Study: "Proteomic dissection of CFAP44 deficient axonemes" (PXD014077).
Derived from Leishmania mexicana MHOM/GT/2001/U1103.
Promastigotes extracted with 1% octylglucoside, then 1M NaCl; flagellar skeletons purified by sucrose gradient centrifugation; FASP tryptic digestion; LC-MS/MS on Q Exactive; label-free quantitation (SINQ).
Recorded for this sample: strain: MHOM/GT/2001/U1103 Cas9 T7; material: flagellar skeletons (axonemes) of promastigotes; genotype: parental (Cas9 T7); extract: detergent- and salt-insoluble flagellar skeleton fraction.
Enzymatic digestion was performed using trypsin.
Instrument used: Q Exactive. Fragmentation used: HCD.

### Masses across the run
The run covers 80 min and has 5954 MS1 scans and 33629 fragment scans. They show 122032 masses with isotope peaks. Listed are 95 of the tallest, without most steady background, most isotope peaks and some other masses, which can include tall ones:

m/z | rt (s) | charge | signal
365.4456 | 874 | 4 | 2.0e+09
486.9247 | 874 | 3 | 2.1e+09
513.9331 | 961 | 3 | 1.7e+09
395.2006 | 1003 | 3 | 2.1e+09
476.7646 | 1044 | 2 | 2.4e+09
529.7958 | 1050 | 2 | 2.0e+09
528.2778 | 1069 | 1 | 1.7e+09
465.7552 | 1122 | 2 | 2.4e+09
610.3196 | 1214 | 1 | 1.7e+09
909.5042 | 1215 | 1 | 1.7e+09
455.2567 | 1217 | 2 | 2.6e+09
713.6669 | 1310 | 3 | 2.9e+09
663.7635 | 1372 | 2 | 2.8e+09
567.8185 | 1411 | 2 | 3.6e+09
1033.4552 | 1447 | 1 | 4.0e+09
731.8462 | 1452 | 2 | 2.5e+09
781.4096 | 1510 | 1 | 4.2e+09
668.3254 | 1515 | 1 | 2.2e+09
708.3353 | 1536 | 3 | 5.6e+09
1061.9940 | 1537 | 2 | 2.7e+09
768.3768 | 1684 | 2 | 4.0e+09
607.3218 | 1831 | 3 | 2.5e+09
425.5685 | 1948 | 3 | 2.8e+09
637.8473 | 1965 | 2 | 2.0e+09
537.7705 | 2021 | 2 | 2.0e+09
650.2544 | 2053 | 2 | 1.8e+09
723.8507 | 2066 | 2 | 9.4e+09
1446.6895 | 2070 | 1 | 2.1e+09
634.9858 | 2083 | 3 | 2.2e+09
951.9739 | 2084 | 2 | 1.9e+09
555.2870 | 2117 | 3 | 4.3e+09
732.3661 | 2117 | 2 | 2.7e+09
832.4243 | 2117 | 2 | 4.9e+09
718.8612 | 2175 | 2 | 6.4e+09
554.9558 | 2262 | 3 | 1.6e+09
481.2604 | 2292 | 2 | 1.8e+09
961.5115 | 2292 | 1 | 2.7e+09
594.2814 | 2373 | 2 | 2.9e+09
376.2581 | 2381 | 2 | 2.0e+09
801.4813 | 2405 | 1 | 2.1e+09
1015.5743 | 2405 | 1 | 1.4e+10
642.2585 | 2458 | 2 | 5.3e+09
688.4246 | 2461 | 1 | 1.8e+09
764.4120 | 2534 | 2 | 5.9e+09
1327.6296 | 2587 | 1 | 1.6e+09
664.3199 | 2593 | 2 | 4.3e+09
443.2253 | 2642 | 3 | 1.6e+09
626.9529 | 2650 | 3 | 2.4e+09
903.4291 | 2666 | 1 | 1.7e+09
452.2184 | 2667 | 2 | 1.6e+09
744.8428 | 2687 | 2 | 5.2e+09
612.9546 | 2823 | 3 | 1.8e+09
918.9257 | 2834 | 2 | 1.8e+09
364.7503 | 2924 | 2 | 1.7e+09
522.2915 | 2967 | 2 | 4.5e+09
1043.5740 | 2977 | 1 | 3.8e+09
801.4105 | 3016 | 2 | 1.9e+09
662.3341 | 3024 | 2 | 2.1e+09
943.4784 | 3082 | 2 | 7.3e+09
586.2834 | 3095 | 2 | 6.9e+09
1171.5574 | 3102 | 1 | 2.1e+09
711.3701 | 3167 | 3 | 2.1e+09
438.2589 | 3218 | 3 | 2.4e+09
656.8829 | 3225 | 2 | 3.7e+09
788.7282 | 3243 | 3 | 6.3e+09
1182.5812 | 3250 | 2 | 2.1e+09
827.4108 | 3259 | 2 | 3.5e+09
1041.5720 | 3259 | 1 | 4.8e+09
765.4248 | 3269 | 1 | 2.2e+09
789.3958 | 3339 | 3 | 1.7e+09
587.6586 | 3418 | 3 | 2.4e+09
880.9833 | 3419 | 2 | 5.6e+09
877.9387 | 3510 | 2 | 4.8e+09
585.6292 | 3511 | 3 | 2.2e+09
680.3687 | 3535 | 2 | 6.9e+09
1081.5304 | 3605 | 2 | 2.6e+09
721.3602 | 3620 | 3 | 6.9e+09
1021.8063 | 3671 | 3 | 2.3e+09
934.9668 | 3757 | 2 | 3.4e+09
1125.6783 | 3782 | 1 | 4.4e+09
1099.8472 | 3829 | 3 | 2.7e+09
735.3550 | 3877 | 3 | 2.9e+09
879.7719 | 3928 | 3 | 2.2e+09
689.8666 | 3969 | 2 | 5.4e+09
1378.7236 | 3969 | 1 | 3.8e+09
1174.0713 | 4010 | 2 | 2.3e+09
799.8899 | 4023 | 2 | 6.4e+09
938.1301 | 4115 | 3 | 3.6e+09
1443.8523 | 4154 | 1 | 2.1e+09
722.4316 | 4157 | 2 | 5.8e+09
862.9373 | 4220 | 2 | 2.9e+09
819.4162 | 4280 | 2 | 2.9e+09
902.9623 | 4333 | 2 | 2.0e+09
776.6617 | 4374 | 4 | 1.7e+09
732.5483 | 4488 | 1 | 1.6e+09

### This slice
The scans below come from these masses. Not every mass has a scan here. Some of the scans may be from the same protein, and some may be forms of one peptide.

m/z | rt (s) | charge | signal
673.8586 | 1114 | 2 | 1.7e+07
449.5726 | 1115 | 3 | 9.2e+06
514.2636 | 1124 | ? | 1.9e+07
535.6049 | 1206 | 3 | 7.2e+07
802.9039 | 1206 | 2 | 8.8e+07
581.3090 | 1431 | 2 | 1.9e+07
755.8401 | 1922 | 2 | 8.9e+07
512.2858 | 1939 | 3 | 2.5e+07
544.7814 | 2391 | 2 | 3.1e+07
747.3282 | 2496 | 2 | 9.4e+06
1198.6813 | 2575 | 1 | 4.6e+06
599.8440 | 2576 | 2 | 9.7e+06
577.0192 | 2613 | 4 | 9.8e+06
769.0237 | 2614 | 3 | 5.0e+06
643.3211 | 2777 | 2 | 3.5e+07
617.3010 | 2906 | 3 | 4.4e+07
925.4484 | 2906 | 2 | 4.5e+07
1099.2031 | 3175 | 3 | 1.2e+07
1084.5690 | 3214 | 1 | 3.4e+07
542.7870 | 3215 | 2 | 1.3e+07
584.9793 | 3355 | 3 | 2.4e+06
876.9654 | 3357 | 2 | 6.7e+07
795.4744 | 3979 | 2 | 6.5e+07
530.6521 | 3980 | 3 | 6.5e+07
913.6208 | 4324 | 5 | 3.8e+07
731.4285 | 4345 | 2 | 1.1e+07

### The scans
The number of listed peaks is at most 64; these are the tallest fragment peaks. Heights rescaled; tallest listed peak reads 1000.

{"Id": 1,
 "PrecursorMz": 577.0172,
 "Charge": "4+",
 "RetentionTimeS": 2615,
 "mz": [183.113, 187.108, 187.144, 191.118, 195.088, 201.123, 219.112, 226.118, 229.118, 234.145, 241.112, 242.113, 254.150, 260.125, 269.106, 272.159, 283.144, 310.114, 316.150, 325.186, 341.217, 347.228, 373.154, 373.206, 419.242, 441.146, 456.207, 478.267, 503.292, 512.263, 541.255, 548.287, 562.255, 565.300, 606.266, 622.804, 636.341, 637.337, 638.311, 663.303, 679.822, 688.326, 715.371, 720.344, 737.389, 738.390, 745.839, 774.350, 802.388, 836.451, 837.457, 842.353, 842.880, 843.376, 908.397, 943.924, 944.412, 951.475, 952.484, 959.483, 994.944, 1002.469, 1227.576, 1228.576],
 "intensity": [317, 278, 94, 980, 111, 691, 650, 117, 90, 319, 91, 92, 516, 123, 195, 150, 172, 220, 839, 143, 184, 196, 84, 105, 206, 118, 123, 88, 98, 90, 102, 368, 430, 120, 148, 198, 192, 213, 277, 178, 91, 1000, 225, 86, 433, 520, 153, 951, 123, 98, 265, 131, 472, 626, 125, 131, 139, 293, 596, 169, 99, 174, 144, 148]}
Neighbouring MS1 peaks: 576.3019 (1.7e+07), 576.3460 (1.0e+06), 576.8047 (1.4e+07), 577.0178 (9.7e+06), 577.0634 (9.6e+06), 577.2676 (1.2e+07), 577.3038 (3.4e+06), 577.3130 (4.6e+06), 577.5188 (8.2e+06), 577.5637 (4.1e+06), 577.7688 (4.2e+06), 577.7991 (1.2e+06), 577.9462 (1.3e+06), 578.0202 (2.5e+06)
Sequences that fit:
1. FAVTAMHGDMPQAERDEIMR (99%)
From: Probable eukaryotic initiation factor 4A (LMXM_28_1530, E9AZX3)
Annotated peaks: y11²⁺ = 688.326; a2 = 191.118; y13²⁺ = 774.350; b2 = 219.112; y14²⁺ 13C = 843.376; AVT-H2O internal = 254.150; y14²⁺ = 842.880; y14³⁺ = 562.255; y4 = 548.287; HGD internal = 310.114; y3 = 419.242; y10²⁺ = 622.804; y8-NH3 = 1002.469; y12²⁺ = 745.839; AVT internal = 272.159; y10-NH3 13C = 1228.576; y10-NH3 = 1227.576; y15²⁺ = 908.397; y6-NH3 = 802.388

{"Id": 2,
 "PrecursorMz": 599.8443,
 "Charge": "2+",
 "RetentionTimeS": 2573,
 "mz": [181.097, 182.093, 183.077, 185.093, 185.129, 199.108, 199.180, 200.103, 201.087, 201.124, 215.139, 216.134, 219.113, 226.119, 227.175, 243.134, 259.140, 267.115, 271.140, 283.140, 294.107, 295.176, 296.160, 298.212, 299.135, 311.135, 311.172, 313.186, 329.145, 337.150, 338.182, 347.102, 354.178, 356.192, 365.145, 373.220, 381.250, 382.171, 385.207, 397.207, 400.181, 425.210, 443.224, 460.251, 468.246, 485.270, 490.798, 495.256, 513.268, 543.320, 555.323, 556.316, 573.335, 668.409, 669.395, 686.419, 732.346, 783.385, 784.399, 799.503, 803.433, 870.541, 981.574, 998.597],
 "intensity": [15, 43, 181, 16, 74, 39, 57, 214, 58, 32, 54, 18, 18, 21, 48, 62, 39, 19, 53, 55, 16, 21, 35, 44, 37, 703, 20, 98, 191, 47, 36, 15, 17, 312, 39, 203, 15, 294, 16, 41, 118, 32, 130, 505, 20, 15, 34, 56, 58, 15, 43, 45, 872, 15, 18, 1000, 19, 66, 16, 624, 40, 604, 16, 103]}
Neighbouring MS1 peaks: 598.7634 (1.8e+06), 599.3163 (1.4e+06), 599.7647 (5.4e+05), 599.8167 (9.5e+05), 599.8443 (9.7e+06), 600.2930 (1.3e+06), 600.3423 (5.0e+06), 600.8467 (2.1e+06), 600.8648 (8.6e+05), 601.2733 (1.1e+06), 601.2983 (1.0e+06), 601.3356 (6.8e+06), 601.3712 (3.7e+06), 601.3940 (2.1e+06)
Sequences that fit:
1. EAQALILSPTR (99%)
From: Probable eukaryotic initiation factor 4A (LMXM_28_1530, E9AZX3)
Annotated peaks: y6 = 686.419; y5 = 573.335; b3-H2O = 311.135; y7 = 799.503; y8 = 870.541; y4 = 460.251; y3-NH3 = 356.192; b4-H2O = 382.171; AQ internal = 200.103; y3 = 373.220; b3 = 329.145; b2-H2O = 183.077; y4-NH3 = 443.224; b4 = 400.181; y9 = 998.597; QAL internal = 313.186; AL internal = 185.129; b5 = 513.268; b2 = 201.087; LI-CO internal = 199.180; b5-H2O = 495.256; AQA internal = 271.140; LI internal = 227.175; ALI internal = 298.212; y5-H2O = 555.323; PT internal = 199.108; y2-NH3 = 259.140; y9-H2O²⁺ = 490.798; LS internal = 201.124; y6-NH3 = 669.395; y9-NH3 = 981.574; SP internal = 185.093; a5 = 485.270; y6-H2O = 668.409; PT-H2O internal = 181.097

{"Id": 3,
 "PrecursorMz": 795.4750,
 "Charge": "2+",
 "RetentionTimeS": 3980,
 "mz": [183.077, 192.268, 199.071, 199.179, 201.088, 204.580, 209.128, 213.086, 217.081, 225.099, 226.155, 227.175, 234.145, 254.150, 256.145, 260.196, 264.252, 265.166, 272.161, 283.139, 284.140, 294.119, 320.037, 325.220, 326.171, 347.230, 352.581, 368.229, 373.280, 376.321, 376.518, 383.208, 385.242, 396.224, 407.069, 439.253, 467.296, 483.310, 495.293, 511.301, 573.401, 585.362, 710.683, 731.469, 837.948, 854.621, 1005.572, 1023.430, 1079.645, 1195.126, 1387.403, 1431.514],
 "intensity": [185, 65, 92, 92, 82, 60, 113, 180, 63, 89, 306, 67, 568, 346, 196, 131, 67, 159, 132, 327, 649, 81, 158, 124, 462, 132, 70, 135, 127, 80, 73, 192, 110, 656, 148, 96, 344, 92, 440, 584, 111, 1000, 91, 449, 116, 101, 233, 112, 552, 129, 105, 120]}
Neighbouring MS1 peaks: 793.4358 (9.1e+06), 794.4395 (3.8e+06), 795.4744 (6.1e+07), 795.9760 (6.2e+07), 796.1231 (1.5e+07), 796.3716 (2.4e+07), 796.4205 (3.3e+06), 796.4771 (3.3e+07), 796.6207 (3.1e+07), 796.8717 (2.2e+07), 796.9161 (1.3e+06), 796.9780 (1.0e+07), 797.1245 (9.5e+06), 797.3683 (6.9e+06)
Sequences that fit:
1. KPWVPGGALVPDLLK (90%)
From: Cilia-and flagella-associated protein 96 (LMXM_09_0210, E9AMM0)
Annotated peaks: y5 = 585.362; PGGAL internal = 396.224; b4 = 511.301; y11 = 1079.645; PDL internal = 326.171; PGGALV internal = 495.293; VPG internal = 254.150; PGGA internal = 283.139; b2 = 226.155; PWV internal = 383.208; y2 = 260.196; y3 = 373.280; b2-NH3 = 209.128; PDLL internal = 439.253; a4 = 483.310

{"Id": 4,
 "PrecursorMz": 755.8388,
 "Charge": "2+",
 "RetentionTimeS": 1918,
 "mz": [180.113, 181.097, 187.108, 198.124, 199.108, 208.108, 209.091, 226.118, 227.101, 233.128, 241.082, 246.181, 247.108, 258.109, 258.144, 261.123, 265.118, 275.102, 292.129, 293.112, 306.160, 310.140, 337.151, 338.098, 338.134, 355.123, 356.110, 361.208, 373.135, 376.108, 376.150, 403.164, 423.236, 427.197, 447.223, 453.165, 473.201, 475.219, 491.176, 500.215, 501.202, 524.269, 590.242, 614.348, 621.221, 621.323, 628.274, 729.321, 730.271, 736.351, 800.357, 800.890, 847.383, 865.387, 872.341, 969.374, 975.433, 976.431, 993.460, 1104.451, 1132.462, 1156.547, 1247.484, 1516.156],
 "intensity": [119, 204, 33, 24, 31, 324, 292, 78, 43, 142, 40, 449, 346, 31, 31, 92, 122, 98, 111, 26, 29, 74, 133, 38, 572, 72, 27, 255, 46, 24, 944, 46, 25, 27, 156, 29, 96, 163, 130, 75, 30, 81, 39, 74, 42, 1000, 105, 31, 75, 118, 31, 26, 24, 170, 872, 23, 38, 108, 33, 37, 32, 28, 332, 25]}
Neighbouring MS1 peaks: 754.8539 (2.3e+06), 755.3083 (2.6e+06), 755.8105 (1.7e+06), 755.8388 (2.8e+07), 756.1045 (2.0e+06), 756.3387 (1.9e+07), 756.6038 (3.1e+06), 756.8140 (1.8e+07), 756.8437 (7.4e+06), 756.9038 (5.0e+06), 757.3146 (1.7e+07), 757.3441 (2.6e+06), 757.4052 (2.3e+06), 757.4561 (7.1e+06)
Sequences that fit:
1. QPEYQEDPYDVK (99%)
From: Cilia-and flagella-associated protein 96 (LMXM_09_0210, E9AMM0)
Annotated peaks: y5 = 621.323; DPY internal = 376.150; b7-H2O = 872.341; b3-NH3 = 338.134; y2 = 246.181; b10-H2O = 1247.484; b2-H2O = 208.108; b2-NH3 = 209.091; y3 = 361.208; y7 = 865.387; PYDV internal = 475.219; PY-CO internal = 233.128; b3-H2O = 337.151; DPYD internal = 491.176; EY-CO internal = 265.118; y6 = 736.351; YQ internal = 292.129; y8-NH3 = 976.431; b5-H2O = 628.274; EY-H2O internal = 275.102; PY internal = 261.123; y4 = 524.269; b2 = 226.118; b4-H2O = 500.215; QED-H2O internal = 355.123; QED internal = 373.135; PE internal = 227.101; y8-H2O = 975.433; y8 = 993.460; b9-H2O = 1132.462; QE internal = 258.109; PE-CO internal = 199.108; b4-NH3 = 501.202; EY internal = 293.112; y7-H2O = 847.383; a2 = 198.124

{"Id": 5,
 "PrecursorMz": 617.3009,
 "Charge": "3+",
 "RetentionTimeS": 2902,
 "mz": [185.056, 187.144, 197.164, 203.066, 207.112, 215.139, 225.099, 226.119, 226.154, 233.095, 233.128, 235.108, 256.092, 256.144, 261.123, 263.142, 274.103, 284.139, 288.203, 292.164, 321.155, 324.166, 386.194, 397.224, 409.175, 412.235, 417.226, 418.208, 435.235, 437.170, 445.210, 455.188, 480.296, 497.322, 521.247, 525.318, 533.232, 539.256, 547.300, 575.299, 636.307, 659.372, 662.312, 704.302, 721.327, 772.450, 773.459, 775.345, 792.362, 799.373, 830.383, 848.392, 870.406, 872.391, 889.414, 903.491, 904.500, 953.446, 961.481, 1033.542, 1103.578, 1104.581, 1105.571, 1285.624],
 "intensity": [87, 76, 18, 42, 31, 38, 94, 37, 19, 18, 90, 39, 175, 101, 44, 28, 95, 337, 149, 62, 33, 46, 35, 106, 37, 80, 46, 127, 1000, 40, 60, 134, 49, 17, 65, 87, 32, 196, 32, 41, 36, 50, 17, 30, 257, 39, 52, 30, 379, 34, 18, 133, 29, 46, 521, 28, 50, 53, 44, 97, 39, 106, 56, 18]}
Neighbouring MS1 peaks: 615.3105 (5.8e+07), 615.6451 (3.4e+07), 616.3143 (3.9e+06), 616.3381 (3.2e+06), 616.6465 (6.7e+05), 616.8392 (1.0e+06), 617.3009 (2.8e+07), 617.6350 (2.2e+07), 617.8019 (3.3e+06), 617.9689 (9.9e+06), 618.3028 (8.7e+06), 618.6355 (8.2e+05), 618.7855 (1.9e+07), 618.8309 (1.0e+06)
Sequences that fit:
1. DSAYKPWIPAGNDPYR (99%)
From: Cilia-and flagella-associated protein 96 (LMXM_09_0210, E9AMM0)
Annotated peaks: y3 = 435.235; y8 = 889.414; y7 = 792.362; PW internal = 284.139; y6 = 721.327; b3-H2O = 256.092; PAGND internal = 455.188; b7 = 848.392; y3-NH3 = 418.208; PWI internal = 397.224; PW-CO internal = 256.144; b3 = 274.103; PY-CO internal = 233.128; KPWI internal = 525.318; b2-H2O = 185.056; KPW internal = 412.235; b9-NH3²⁺ = 521.247; YK internal = 292.164; y8²⁺ = 445.210; y8-NH3 = 872.391; y3-H2O = 417.226; PY internal = 261.123; b8 = 961.481; b2 = 203.066; YKPW internal = 575.299; b4 = 437.170; AY internal = 235.108; PAG internal = 226.119; y2-NH3 = 321.155; y4-NH3 = 533.232; AY-CO internal = 207.112; y6-NH3 = 704.302; y7-NH3 = 775.345; KP internal = 226.154; y11 = 1285.624; b7-H2O = 830.383; b6 = 662.312

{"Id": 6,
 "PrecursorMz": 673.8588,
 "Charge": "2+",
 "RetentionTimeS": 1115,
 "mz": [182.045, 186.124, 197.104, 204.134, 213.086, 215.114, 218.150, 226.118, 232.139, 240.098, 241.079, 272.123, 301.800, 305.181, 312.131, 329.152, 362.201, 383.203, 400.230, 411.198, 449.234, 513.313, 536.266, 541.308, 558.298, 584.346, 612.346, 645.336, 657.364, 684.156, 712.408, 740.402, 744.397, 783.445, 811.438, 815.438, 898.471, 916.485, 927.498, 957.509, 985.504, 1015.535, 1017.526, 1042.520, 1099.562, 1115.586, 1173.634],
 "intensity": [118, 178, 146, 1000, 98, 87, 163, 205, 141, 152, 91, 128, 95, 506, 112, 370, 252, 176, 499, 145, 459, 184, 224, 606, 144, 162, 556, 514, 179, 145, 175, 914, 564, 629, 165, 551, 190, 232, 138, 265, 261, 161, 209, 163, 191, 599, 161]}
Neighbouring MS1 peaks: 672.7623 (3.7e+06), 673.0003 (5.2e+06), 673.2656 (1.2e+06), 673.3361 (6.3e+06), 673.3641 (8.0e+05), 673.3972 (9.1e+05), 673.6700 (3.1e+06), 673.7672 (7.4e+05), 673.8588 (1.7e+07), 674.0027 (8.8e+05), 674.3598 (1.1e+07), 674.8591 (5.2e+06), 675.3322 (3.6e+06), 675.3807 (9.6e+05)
Sequences that fit:
1. GRDVIAQASSGTGK (99%)
From: Probable eukaryotic initiation factor 4A (LMXM_28_1530, E9AZX3)
Annotated peaks: y2 = 204.134; b7 = 740.402; a8 = 783.445; b5 = 541.308; b6 = 612.346; y13²⁺ = 645.336; y3 = 305.181; y5 = 449.234; b3 = 329.152; a10 = 957.509; b10 = 985.504; y4 = 362.201; y6 = 536.266; b9 = 898.471; a5 = 513.313; y2-H2O = 186.124; a7 = 712.408; b8 = 811.438; b11 = 1042.520; a6 = 584.346; b2-NH3 = 197.104; b4-NH3 = 411.198; b3-NH3 = 312.131

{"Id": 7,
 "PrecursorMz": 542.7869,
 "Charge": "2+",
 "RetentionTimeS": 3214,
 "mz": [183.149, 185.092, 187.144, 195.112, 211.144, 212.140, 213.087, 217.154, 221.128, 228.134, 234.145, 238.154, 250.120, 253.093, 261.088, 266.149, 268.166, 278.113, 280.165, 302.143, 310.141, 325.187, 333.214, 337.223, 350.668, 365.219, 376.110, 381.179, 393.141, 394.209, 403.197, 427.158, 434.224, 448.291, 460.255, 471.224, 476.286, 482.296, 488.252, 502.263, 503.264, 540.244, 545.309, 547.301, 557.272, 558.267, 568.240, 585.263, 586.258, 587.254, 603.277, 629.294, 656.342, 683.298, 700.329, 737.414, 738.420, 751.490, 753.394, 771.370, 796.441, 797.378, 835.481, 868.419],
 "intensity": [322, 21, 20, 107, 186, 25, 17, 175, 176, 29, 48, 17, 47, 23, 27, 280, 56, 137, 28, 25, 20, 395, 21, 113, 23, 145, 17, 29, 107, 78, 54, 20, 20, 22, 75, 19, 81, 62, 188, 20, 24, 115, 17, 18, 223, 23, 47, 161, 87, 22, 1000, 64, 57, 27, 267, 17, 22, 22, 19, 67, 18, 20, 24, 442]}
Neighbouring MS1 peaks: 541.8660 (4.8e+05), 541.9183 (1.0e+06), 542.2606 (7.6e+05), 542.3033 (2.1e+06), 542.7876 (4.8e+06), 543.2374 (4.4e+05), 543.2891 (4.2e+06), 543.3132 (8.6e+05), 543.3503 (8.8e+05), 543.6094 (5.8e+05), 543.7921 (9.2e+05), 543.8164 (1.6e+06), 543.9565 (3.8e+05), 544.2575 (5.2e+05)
Sequences that fit:
1. PINYDPPAVV (99%)
From: Cilia-and flagella-associated protein 96 (LMXM_09_0210, E9AMM0)
Annotated peaks: b5 = 603.277; b8 = 868.419; b3 = 325.187; a2 = 183.149; PPA internal = 266.149; b6 = 700.329; b4 = 488.252; b2 = 211.144; y2 = 217.154; b5-H2O = 585.263; PPAV internal = 365.219; NY internal = 278.113; PP internal = 195.112; NYD internal = 393.141; a4 = 460.255; y5 = 482.296; PAV internal = 268.166; NY-CO internal = 250.120; DPPA internal = 381.179; IN internal = 228.134; b6-NH3 = 683.298; DP-CO internal = 185.092; b7 = 797.378; DPP internal = 310.141; b4-NH3 = 471.224; DP internal = 213.087

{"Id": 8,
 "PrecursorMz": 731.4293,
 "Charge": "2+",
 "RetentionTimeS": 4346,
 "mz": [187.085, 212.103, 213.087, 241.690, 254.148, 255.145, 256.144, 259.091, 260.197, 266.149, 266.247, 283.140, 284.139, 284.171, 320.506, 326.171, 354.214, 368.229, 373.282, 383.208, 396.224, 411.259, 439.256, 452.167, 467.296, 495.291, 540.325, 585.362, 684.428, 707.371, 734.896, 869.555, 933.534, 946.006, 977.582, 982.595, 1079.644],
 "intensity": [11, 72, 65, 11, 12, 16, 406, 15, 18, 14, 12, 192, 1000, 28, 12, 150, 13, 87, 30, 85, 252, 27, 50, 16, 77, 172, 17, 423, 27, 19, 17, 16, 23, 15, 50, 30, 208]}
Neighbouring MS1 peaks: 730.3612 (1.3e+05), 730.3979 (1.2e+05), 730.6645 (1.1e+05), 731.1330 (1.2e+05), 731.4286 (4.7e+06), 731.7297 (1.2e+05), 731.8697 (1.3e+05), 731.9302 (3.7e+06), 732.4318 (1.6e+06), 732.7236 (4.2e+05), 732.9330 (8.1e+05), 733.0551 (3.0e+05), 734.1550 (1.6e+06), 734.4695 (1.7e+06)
Against scan 3, this peptide measures about 128.09 Da lighter. Shared peaks include that scan's y2, y3, y5 and y11. Shifted by that mass: that scan's b4 to 383.208 (b3 here).
Sequences that fit:
1. PWVPGGALVPDLLK (99%)
From: Cilia-and flagella-associated protein 96 (LMXM_09_0210, E9AMM0)
Annotated peaks: b2 = 284.139; y5 = 585.362; a2 = 256.144; PGGAL internal = 396.224; y11 = 1079.644; PGGA internal = 283.140; PGGALV internal = 495.291; PDL internal = 326.171; b3 = 383.208; PGG internal = 212.103; PD internal = 213.087; PDLL internal = 439.256; y3 = 373.282; y10 = 982.595; y6 = 684.428; y2 = 260.197; y11²⁺ = 540.325; VPG internal = 254.148

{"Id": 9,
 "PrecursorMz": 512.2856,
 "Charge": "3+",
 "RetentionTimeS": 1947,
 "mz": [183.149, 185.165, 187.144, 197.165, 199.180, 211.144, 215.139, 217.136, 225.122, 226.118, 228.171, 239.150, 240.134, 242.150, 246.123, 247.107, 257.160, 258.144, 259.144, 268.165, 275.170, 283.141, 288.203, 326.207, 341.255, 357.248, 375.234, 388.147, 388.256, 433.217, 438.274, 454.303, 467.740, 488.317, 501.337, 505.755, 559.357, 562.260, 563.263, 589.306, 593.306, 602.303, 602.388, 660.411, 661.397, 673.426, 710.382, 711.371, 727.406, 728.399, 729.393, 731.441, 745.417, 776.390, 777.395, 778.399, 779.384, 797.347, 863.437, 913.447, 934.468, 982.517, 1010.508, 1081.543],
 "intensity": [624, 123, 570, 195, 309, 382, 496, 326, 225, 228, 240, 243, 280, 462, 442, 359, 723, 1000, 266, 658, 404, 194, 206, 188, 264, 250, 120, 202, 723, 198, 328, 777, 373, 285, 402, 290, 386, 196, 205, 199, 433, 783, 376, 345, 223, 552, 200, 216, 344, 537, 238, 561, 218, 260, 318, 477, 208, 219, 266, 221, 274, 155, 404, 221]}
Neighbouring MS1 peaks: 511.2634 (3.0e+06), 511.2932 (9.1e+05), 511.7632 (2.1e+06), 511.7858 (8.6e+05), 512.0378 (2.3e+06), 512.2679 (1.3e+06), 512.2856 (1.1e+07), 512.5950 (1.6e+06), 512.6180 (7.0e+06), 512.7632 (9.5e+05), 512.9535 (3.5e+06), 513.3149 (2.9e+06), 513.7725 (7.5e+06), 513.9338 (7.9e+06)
Sequences that fit:
1. APIRHETEFPPIK (90%)
From: Cilia-and flagella-associated protein 96 (LMXM_09_0210, E9AMM0)
Annotated peaks: y4 = 454.303; b8²⁺ = 467.740; b4 = 438.274; b8 = 934.468; y3 = 357.248; b9 = 1081.543

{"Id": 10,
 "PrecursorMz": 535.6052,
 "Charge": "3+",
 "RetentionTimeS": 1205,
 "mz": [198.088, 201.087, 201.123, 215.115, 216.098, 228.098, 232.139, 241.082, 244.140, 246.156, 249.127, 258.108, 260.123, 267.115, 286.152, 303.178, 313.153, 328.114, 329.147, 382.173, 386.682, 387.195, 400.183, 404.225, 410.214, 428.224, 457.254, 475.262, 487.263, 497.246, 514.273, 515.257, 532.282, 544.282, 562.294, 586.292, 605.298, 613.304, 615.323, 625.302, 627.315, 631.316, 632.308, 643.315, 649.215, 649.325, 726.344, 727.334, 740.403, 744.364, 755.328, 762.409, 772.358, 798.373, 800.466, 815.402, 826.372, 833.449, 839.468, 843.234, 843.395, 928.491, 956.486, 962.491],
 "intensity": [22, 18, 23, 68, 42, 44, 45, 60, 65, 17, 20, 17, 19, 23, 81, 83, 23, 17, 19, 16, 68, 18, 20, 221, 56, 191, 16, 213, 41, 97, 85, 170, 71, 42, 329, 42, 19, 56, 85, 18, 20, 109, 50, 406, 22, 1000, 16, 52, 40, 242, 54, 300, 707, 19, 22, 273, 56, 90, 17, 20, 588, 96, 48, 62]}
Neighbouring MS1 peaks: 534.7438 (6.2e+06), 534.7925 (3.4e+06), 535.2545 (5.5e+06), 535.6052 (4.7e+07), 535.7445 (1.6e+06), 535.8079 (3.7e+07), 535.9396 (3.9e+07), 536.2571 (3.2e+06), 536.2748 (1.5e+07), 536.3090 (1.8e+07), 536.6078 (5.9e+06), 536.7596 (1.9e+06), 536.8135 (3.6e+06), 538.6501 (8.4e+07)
Sequences that fit:
1. RSPSSQEAISSATAGR (99%)
From: Cilia-and flagella-associated protein 96 (LMXM_09_0210, E9AMM0)
Annotated peaks: y7 = 649.325; b7 = 772.358; b8 = 843.395; b6 = 643.315; y6 = 562.294; y8 = 762.409; a8 = 815.402; a7 = 744.364; y4 = 404.225; y5 = 475.262; b4 = 428.224; b5 = 515.257; y7-H2O = 631.316; b5-H2O = 497.246; a9 = 928.491; y9 = 833.449; a6 = 615.323; y3 = 303.178; y3-NH3 = 286.152; y2-NH3 = 215.115; b7²⁺ = 386.682; b2 = 244.140; y10 = 962.491; b4-H2O = 410.214; b8-NH3 = 826.372; b7-NH3 = 755.328; b9 = 956.486; y2 = 232.139; y6-H2O = 544.282; SQ internal = 216.098; a5 = 487.263; b6-H2O²⁺ = 313.153; IS internal = 201.123; SQ-H2O internal = 198.088; b5-H2O²⁺ = 249.127; PSSQ internal = 400.183; QEA internal = 329.147; SAT internal = 260.123; EA internal = 201.087; y4-NH3 = 387.195; b6-H2O = 625.302; QE internal = 258.108; y5-H2O = 457.254

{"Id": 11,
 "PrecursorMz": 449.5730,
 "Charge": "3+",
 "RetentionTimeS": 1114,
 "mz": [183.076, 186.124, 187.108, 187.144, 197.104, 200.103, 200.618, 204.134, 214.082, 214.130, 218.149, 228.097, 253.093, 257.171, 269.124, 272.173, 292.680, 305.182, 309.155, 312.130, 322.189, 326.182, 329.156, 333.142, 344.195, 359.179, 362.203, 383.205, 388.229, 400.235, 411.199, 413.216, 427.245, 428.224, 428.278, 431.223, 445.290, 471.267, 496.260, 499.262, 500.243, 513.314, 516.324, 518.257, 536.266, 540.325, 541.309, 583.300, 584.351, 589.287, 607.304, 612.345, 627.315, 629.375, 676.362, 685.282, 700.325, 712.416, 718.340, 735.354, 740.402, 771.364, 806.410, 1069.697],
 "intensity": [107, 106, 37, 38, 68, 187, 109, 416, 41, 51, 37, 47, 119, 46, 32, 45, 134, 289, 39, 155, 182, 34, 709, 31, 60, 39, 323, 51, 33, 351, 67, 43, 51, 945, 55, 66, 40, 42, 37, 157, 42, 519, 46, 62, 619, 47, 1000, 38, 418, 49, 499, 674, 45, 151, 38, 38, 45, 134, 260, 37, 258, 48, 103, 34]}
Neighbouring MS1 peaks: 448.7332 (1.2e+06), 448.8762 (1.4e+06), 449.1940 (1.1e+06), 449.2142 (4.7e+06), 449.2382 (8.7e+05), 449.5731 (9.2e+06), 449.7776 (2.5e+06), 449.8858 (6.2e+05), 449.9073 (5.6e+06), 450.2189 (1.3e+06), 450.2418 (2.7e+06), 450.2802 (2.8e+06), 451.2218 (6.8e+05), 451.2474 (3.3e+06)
The same neutral mass as scan 6, at another charge and at about the same time. Shared peaks include scan 6's b3, b5, b6, b7, y2, y3, y4 and y6.
Sequences that fit:
1. GRDVIAQASSGTGK (99%)
From: Probable eukaryotic initiation factor 4A (LMXM_28_1530, E9AZX3)
Annotated peaks: b5 = 541.309; b4 = 428.224; b3 = 329.156; b6 = 612.345; y6 = 536.266; a5 = 513.314; y7 = 607.304; a6 = 584.351; y2 = 204.134; y4 = 362.203; y3 = 305.182; y8-NH3 = 718.340; b7 = 740.402; AQ internal = 200.103; b3-NH3 = 312.130; y2-H2O = 186.124; b2-NH3 = 197.104; b4-NH3 = 411.199; y5-H2O = 431.223; y6-H2O = 518.257; y4-H2O = 344.195; b2 = 214.130; y7-H2O = 589.287; y8-H2O²⁺ = 359.179; y2-NH3 = 187.108; SSGT internal = 333.142

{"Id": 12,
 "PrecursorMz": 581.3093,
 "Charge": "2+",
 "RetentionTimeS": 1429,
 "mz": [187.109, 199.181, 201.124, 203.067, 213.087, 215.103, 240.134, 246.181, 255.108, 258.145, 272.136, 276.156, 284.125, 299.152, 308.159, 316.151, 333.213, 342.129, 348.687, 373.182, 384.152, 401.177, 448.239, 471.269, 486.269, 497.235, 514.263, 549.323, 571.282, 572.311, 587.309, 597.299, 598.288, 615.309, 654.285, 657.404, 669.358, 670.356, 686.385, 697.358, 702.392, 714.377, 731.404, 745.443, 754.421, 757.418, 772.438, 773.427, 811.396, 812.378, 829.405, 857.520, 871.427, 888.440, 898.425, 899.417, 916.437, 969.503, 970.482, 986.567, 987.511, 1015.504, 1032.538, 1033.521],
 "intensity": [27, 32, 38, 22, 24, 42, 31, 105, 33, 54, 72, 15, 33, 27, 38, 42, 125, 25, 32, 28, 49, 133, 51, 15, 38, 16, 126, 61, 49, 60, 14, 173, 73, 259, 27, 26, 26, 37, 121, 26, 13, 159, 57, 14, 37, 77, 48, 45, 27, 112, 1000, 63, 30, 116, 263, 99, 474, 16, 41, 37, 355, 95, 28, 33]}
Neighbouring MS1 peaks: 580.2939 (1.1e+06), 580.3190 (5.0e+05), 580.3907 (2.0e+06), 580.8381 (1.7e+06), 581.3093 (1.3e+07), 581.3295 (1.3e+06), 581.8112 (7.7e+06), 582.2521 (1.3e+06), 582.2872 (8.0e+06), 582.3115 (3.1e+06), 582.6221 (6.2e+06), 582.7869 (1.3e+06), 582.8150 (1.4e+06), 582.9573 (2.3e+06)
Sequences that fit:
1. RDEITVDSVK (99%)
From: Probable eukaryotic initiation factor 4A (LMXM_28_1530, E9AZX3)
Annotated peaks: b7 = 829.405; b8 = 916.437; a9 = 987.511; b8-H2O = 898.425; b5 = 615.309; b5-H2O = 597.299; b6 = 714.377; b3 = 401.177; b4 = 514.263; y3 = 333.213; a6 = 686.385; a8 = 888.440; b7-NH3 = 812.378; y2 = 246.181; b8-NH3 = 899.417; b9 = 1015.504; b5-NH3 = 598.288; b2 = 272.136; y4 = 448.239; b3-NH3 = 384.152; TVD internal = 316.151; VD internal = 215.103; TV internal = 201.124; a4 = 486.269; b5²⁺ = 308.159; b2-NH3 = 255.108; b6-H2O²⁺ = 348.687; a3 = 373.182; SV internal = 187.109; b7-H2O = 811.396; b5-H2O²⁺ = 299.152; b6-NH3 = 697.358; DS internal = 203.067; b4-NH3 = 497.235

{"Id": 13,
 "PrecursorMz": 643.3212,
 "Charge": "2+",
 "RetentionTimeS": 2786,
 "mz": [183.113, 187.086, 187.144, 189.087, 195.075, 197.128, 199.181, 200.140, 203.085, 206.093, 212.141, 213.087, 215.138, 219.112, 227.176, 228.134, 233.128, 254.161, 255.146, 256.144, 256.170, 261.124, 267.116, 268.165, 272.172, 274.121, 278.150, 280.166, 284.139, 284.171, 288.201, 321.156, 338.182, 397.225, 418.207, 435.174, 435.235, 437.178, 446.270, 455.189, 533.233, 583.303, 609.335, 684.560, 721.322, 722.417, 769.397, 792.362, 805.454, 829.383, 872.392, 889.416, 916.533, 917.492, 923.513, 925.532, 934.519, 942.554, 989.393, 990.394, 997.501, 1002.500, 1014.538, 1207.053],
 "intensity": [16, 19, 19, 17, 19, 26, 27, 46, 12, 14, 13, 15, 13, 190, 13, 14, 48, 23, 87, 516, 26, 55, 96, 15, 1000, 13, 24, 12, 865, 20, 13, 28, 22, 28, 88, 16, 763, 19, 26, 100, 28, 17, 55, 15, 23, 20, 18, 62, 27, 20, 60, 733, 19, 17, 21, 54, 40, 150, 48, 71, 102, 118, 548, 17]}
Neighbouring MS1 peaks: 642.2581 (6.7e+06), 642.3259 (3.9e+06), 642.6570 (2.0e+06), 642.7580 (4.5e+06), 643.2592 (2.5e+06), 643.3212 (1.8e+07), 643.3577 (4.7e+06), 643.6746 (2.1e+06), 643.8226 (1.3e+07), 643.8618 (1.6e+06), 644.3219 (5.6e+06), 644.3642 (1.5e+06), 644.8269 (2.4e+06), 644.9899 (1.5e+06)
Compared with scan 5, the neutral mass is about 564.25 Da lighter. Recurring here: that scan's y3, y6, y7 and y8. Moved by the same mass: scan 5's b7 to 284.139 (b2 here), b8 to 397.225 (b3 here).
Sequences that fit:
1. PWIPAGNDPYR (99%)
From: Cilia-and flagella-associated protein 96 (LMXM_09_0210, E9AMM0)
Annotated peaks: b2 = 284.139; y3 = 435.235; y8 = 889.416; a2 = 256.144; y9 = 1002.500; PAGND internal = 455.189; y3-NH3 = 418.207; y7 = 792.362; y8-NH3 = 872.392; PY internal = 261.124; PY-CO internal = 233.128; b3 = 397.225; y4-NH3 = 533.233; y2-NH3 = 321.156; y6 = 721.322; y2 = 338.182; DP internal = 213.087

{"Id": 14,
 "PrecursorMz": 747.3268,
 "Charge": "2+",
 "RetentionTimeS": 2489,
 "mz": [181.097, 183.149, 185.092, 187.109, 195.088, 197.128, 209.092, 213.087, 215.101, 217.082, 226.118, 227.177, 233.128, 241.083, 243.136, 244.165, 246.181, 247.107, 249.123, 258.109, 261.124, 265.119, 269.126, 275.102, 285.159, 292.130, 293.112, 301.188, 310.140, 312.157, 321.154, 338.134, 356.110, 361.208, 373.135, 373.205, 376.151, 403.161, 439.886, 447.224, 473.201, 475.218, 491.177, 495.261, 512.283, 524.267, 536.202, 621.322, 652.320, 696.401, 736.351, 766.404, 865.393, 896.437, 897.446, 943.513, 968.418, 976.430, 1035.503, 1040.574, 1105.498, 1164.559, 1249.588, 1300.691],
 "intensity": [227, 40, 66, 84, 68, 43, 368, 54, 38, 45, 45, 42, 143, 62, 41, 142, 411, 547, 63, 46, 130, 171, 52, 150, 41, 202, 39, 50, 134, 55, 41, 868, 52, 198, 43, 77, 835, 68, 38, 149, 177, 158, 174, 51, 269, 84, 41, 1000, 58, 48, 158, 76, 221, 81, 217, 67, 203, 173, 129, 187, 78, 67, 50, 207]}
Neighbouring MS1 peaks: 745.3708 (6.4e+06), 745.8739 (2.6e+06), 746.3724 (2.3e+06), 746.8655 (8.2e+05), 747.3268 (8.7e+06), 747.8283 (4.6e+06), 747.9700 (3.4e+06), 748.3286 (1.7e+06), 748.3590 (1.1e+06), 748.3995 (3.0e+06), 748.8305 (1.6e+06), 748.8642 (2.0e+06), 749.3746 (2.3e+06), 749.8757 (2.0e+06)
Compared with scan 4, this peptide measures about 17.02 Da lighter. The peaks in common include scan 4's y2, y3, y4, y5, y6 and y7. Shifted by that mass: scan 4's b2 to 209.092.
Sequences that fit:
1. [-17.0265]-QPEYQEDPYDVK (99%)
From: Cilia-and flagella-associated protein 96 (LMXM_09_0210, E9AMM0)
Annotated peaks: y5 = 621.322; b3 = 338.134; DPY internal = 376.151; y2 = 246.181; b2 = 209.092; a2 = 181.097; y7 = 865.393; y3 = 361.208; DPYD internal = 491.177; y8-NH3 = 976.430; y6 = 736.351; PYDV internal = 475.218; a3 = 310.140; y4 = 524.267; QED internal = 373.135

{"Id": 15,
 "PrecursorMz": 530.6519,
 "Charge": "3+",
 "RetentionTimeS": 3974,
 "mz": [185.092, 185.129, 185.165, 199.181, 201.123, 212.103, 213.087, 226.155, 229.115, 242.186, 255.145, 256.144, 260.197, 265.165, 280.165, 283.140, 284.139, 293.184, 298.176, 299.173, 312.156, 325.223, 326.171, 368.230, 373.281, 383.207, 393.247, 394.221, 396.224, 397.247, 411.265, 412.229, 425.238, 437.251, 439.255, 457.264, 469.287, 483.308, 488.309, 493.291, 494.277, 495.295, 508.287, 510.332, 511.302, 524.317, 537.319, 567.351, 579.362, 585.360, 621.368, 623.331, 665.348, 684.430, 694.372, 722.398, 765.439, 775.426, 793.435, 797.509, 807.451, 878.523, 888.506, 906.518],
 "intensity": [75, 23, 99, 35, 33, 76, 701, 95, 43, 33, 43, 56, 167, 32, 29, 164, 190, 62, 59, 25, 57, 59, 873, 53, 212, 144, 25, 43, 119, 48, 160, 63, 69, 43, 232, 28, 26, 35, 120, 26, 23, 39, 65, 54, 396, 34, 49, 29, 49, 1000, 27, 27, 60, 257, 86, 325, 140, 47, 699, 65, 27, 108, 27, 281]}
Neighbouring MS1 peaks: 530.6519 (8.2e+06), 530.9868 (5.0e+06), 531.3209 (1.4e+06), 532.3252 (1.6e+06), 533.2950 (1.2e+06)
Same neutral mass as scan 3, at another charge and at about the same time. Shared peaks include scan 3's b2, b4, y2, y3 and y5.
Sequences that fit:
1. KPWVPGGALVPDLLK (99%)
From: Cilia-and flagella-associated protein 96 (LMXM_09_0210, E9AMM0)
Annotated peaks: y5 = 585.360; PDL internal = 326.171; PD internal = 213.087; b8 = 793.435; b4 = 511.302; b7 = 722.398; b9 = 906.518; y6 = 684.430; PDLL internal = 439.255; y3 = 373.281; PW internal = 284.139; y2 = 260.197; PGGA internal = 283.140; PWV internal = 383.207; a8 = 765.439; y4 = 488.309; PGGAL internal = 396.224; a9 = 878.523; b2 = 226.155; PGG internal = 212.103; PD-CO internal = 185.092; LVPD internal = 425.238; y7 = 797.509; b3 = 412.229; y5²⁺ = 293.184; VPD internal = 312.156; PW-CO internal = 256.144; b8-H2O = 775.426; b3-H2O = 394.221; PGGALV internal = 495.295; a4 = 483.308; y2-H2O = 242.186; y5-H2O = 567.351; b9-H2O = 888.506; b4-H2O = 493.291; GGAL internal = 299.173; b4-NH3 = 494.277; AL internal = 185.129

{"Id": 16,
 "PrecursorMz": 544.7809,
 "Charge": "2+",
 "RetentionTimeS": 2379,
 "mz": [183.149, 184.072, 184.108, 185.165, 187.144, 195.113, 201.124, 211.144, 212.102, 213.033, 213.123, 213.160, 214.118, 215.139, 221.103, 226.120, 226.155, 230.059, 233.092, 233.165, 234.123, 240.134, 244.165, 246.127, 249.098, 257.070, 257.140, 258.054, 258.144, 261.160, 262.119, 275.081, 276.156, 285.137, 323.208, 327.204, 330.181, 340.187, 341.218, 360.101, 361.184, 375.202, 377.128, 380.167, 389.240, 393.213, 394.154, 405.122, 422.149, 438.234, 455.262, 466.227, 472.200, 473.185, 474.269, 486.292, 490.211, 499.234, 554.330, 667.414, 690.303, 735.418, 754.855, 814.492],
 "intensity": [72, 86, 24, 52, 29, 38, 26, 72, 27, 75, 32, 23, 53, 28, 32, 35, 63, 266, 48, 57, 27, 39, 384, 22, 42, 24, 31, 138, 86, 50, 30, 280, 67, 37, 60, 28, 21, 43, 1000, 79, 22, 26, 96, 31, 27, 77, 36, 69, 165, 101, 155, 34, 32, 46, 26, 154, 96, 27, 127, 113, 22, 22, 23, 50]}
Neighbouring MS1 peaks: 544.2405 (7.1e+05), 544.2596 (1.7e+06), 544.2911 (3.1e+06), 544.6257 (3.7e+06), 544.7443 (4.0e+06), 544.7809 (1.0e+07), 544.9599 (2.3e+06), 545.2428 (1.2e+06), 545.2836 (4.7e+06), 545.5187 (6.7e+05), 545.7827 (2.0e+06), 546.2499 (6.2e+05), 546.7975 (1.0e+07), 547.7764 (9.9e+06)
Sequences that fit:
1. C[+57.0215]NFIVNPPK (99%)
From: Cilia-and flagella-associated protein 96 (LMXM_09_0210, E9AMM0)
Annotated peaks: y3 = 341.218; y2 = 244.165; b2 = 275.081; b3 = 422.149; y4 = 455.262; b2-NH3 = 258.054; y5 = 554.330; y6 = 667.414; y4-NH3 = 438.234; b3-NH3 = 405.122; y2-H2O = 226.155; y3-H2O = 323.208; FI-CO internal = 233.165; VN internal = 214.118; IV-CO internal = 185.165; FI internal = 261.160; PP internal = 195.113; a3 = 394.154; NF internal = 262.119; IVN internal = 327.204; NF-CO internal = 234.123; NP internal = 212.102; NFI internal = 375.202; NFIV internal = 474.269; NP-CO internal = 184.108; b2-H2O = 257.070; IV internal = 213.160

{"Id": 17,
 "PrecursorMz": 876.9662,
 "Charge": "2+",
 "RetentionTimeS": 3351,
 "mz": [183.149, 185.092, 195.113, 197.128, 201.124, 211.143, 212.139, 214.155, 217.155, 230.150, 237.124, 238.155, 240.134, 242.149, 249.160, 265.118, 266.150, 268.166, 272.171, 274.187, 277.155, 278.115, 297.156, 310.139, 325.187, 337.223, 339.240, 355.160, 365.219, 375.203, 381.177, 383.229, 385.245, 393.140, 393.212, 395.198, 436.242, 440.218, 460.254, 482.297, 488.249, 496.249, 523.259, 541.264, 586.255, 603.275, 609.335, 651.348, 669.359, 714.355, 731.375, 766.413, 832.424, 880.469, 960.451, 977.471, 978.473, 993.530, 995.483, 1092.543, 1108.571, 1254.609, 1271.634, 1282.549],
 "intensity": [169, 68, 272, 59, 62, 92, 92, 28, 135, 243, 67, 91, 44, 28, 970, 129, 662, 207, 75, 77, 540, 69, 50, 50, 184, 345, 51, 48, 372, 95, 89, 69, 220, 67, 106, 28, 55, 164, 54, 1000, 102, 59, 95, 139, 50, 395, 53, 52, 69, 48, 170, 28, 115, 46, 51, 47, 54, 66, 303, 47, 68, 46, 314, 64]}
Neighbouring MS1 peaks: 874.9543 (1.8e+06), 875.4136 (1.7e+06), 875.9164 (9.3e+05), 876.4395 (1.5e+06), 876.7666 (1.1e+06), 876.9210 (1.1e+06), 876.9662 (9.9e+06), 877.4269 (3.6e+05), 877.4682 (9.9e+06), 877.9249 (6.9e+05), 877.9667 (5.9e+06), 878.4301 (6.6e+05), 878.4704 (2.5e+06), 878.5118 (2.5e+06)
Relative to scan 7, the neutral mass is about 668.36 Da heavier. The peaks in common include scan 7's y2 and y5. Moved by the same mass: scan 7's b5 to 1271.634 (b10 here).
Sequences that fit:
1. YIYTKPINYDPPAVV (98%)
From: Cilia-and flagella-associated protein 96 (LMXM_09_0210, E9AMM0)
Annotated peaks: y5 = 482.297; a2 = 249.160; PPA internal = 266.150; b2 = 277.155; PINYD internal = 603.275; PPAV internal = 365.219; b10 = 1271.634; y4 = 385.245; PAV internal = 268.166; PIN internal = 325.187; b3 = 440.218; b4 = 541.264; y2 = 217.155; YTK internal = 393.212; PINY internal = 488.249; YTK-H2O internal = 375.203; b4-H2O = 523.259; DPPA internal = 381.177; b5 = 669.359; NYD internal = 393.140; b5-H2O = 651.348; KPI internal = 339.240; DPP internal = 310.139; b10-NH3 = 1254.609; b6 = 766.413

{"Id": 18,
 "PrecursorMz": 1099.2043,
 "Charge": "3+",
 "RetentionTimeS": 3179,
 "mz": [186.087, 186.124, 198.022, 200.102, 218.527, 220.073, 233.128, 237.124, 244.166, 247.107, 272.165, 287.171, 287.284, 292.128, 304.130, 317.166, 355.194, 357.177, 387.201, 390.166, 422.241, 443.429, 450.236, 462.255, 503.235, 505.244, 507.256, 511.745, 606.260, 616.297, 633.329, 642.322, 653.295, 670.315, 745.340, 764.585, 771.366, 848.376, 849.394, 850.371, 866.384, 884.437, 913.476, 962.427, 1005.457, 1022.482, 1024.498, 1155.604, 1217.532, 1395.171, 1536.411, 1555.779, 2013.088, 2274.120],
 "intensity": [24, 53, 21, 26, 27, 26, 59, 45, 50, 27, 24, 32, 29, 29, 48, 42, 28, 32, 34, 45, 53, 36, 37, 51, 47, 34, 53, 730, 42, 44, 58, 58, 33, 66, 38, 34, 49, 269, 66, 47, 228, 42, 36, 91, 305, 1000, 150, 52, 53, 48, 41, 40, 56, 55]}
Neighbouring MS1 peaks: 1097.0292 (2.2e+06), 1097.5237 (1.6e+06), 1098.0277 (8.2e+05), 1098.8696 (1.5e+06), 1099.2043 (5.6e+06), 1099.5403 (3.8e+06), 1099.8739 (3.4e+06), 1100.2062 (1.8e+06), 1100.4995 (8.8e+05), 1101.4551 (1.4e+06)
Sequences that fit:
1. KGTYGYTGLTIGQAGEVQYVADPYEGNMRR selected as M+1 (85%)
From: Cilia-and flagella-associated protein 96 (LMXM_09_0210, E9AMM0)
Annotated peaks: y8 = 1022.482; y8²⁺ = 511.745; y8-NH3 = 1005.457; b6 = 670.315; a6 = 642.322; y5 = 633.329; a4 = 422.241; b5 = 507.256; b2 = 186.124; b11 = 1155.604; y3 = 462.255; b7 = 771.366; y8-NH3²⁺ = 503.235; PYE internal = 390.166; y5-NH3 = 616.297; y5²⁺ = 317.166; y6-NH3 = 745.340; b4 = 450.236; b6-NH3 = 653.295; b3 = 287.171; EVQ internal = 357.177; QY internal = 292.128; QA internal = 200.102; GQ internal = 186.087

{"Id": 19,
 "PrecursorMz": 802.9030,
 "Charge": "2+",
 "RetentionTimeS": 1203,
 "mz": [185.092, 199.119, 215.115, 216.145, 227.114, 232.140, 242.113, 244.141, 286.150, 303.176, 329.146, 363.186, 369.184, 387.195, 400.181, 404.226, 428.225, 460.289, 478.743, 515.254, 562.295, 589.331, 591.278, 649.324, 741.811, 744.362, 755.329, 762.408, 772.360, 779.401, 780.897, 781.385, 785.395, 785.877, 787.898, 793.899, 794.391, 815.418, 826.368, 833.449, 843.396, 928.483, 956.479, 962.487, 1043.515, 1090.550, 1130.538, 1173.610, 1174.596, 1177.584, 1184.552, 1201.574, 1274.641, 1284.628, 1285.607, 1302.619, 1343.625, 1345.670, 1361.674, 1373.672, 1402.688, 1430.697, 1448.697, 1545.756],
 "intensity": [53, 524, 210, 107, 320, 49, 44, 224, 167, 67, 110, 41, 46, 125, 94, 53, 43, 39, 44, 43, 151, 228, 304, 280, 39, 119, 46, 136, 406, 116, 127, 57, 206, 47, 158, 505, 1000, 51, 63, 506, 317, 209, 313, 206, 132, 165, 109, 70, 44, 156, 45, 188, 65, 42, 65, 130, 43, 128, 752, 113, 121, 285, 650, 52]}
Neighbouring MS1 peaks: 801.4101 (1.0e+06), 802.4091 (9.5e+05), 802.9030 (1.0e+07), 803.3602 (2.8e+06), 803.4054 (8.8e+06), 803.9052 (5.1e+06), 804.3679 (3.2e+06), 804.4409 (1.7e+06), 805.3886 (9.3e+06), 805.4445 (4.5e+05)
The same neutral mass as scan 10, at another charge and at about the same time. Recurring here: that scan's y2, y3, y4, y6, y7, y8, y9 and y10.
Sequences that fit:
1. RSPSSQEAISSATAGR (99%)
From: Cilia-and flagella-associated protein 96 (LMXM_09_0210, E9AMM0)
Annotated peaks: prec-NH3²⁺ = 794.391; y14 = 1361.674; y15 = 1448.697; y9 = 833.449; prec-H2O²⁺ = 793.899; b7 = 772.360; b2-NH3 = 227.114; b8 = 843.396; b9 = 956.479; b15 = 1430.697; y7 = 649.324; b2 = 244.141; y2-NH3 = 215.115; a9 = 928.483; y10 = 962.487; b12 = 1201.574; y3-NH3 = 286.150; y11 = 1090.550; y12 = 1177.584; y6 = 562.295; y8 = 762.408; b10 = 1043.515; b13 = 1302.619; a14 = 1345.670; y4-NH3 = 387.195; a15 = 1402.688; a7 = 744.362; b14 = 1373.672; QEA internal = 329.146; b11 = 1130.538; a2 = 216.145; PSSQ internal = 400.181; y3 = 303.176; a13 = 1274.641; b13-NH3 = 1285.607; b8-NH3 = 826.368; SP internal = 185.092; y4 = 404.226; y2 = 232.140; b7-NH3 = 755.329; b12-NH3 = 1184.552; b9²⁺ = 478.743; b5 = 515.254; b4 = 428.225; b13-H2O = 1284.628

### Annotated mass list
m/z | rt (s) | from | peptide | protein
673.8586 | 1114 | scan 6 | GRDVIAQASSGTGK | Probable eukaryotic initiation factor 4A (E9AZX3)
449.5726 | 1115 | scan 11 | GRDVIAQASSGTGK | Probable eukaryotic initiation factor 4A (E9AZX3)
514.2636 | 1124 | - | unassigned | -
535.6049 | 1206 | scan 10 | RSPSSQEAISSATAGR | Cilia-and flagella-associated protein 96 (E9AMM0)
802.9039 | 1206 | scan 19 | RSPSSQEAISSATAGR | Cilia-and flagella-associated protein 96 (E9AMM0)
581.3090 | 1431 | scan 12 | RDEITVDSVK | Probable eukaryotic initiation factor 4A (E9AZX3)
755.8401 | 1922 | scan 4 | QPEYQEDPYDVK | Cilia-and flagella-associated protein 96 (E9AMM0)
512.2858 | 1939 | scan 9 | APIRHETEFPPIK | Cilia-and flagella-associated protein 96 (E9AMM0)
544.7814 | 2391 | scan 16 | C[+57.0215]NFIVNPPK | Cilia-and flagella-associated protein 96 (E9AMM0)
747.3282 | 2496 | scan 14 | [-17.0265]-QPEYQEDPYDVK | Cilia-and flagella-associated protein 96 (E9AMM0)
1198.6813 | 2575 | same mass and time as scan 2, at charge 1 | EAQALILSPTR | Probable eukaryotic initiation factor 4A (E9AZX3)
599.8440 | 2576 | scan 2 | EAQALILSPTR | Probable eukaryotic initiation factor 4A (E9AZX3)
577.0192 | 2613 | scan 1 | FAVTAMHGDMPQAERDEIMR | Probable eukaryotic initiation factor 4A (E9AZX3)
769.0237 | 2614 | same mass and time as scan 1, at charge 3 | FAVTAMHGDMPQAERDEIMR | Probable eukaryotic initiation factor 4A (E9AZX3)
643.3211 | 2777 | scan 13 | PWIPAGNDPYR | Cilia-and flagella-associated protein 96 (E9AMM0)
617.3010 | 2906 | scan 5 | DSAYKPWIPAGNDPYR | Cilia-and flagella-associated protein 96 (E9AMM0)
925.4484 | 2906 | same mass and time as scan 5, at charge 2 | DSAYKPWIPAGNDPYR | Cilia-and flagella-associated protein 96 (E9AMM0)
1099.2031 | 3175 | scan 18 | KGTYGYTGLTIGQAGEVQYVADPYEGNMRR selected as M+1 | Cilia-and flagella-associated protein 96 (E9AMM0)
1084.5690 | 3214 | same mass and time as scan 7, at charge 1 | PINYDPPAVV | Cilia-and flagella-associated protein 96 (E9AMM0)
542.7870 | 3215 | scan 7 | PINYDPPAVV | Cilia-and flagella-associated protein 96 (E9AMM0)
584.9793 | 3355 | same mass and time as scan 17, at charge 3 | YIYTKPINYDPPAVV | Cilia-and flagella-associated protein 96 (E9AMM0)
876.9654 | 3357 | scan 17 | YIYTKPINYDPPAVV | Cilia-and flagella-associated protein 96 (E9AMM0)
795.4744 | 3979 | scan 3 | KPWVPGGALVPDLLK | Cilia-and flagella-associated protein 96 (E9AMM0)
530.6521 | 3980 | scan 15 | KPWVPGGALVPDLLK | Cilia-and flagella-associated protein 96 (E9AMM0)
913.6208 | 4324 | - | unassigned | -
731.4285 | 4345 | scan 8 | PWVPGGALVPDLLK | Cilia-and flagella-associated protein 96 (E9AMM0)

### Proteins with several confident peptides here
- Scans 1, 2, 6, 11 and 12: 4 peptides of Probable eukaryotic initiation factor 4A (LMXM_28_1530, E9AZX3). These scans cover residues 54-67, 85-95, 221-230 and 280-299 of its 389 residues.
- Scans 3, 4, 5, 7, 8, 9, 10, 13, 14, 15, 16, 17, 18 and 19: 11 peptides of Cilia-and flagella-associated protein 96 (LMXM_09_0210, E9AMM0). These scans cover residues 110-122, 136-174, 222-264 and 275-305 of its 305 residues.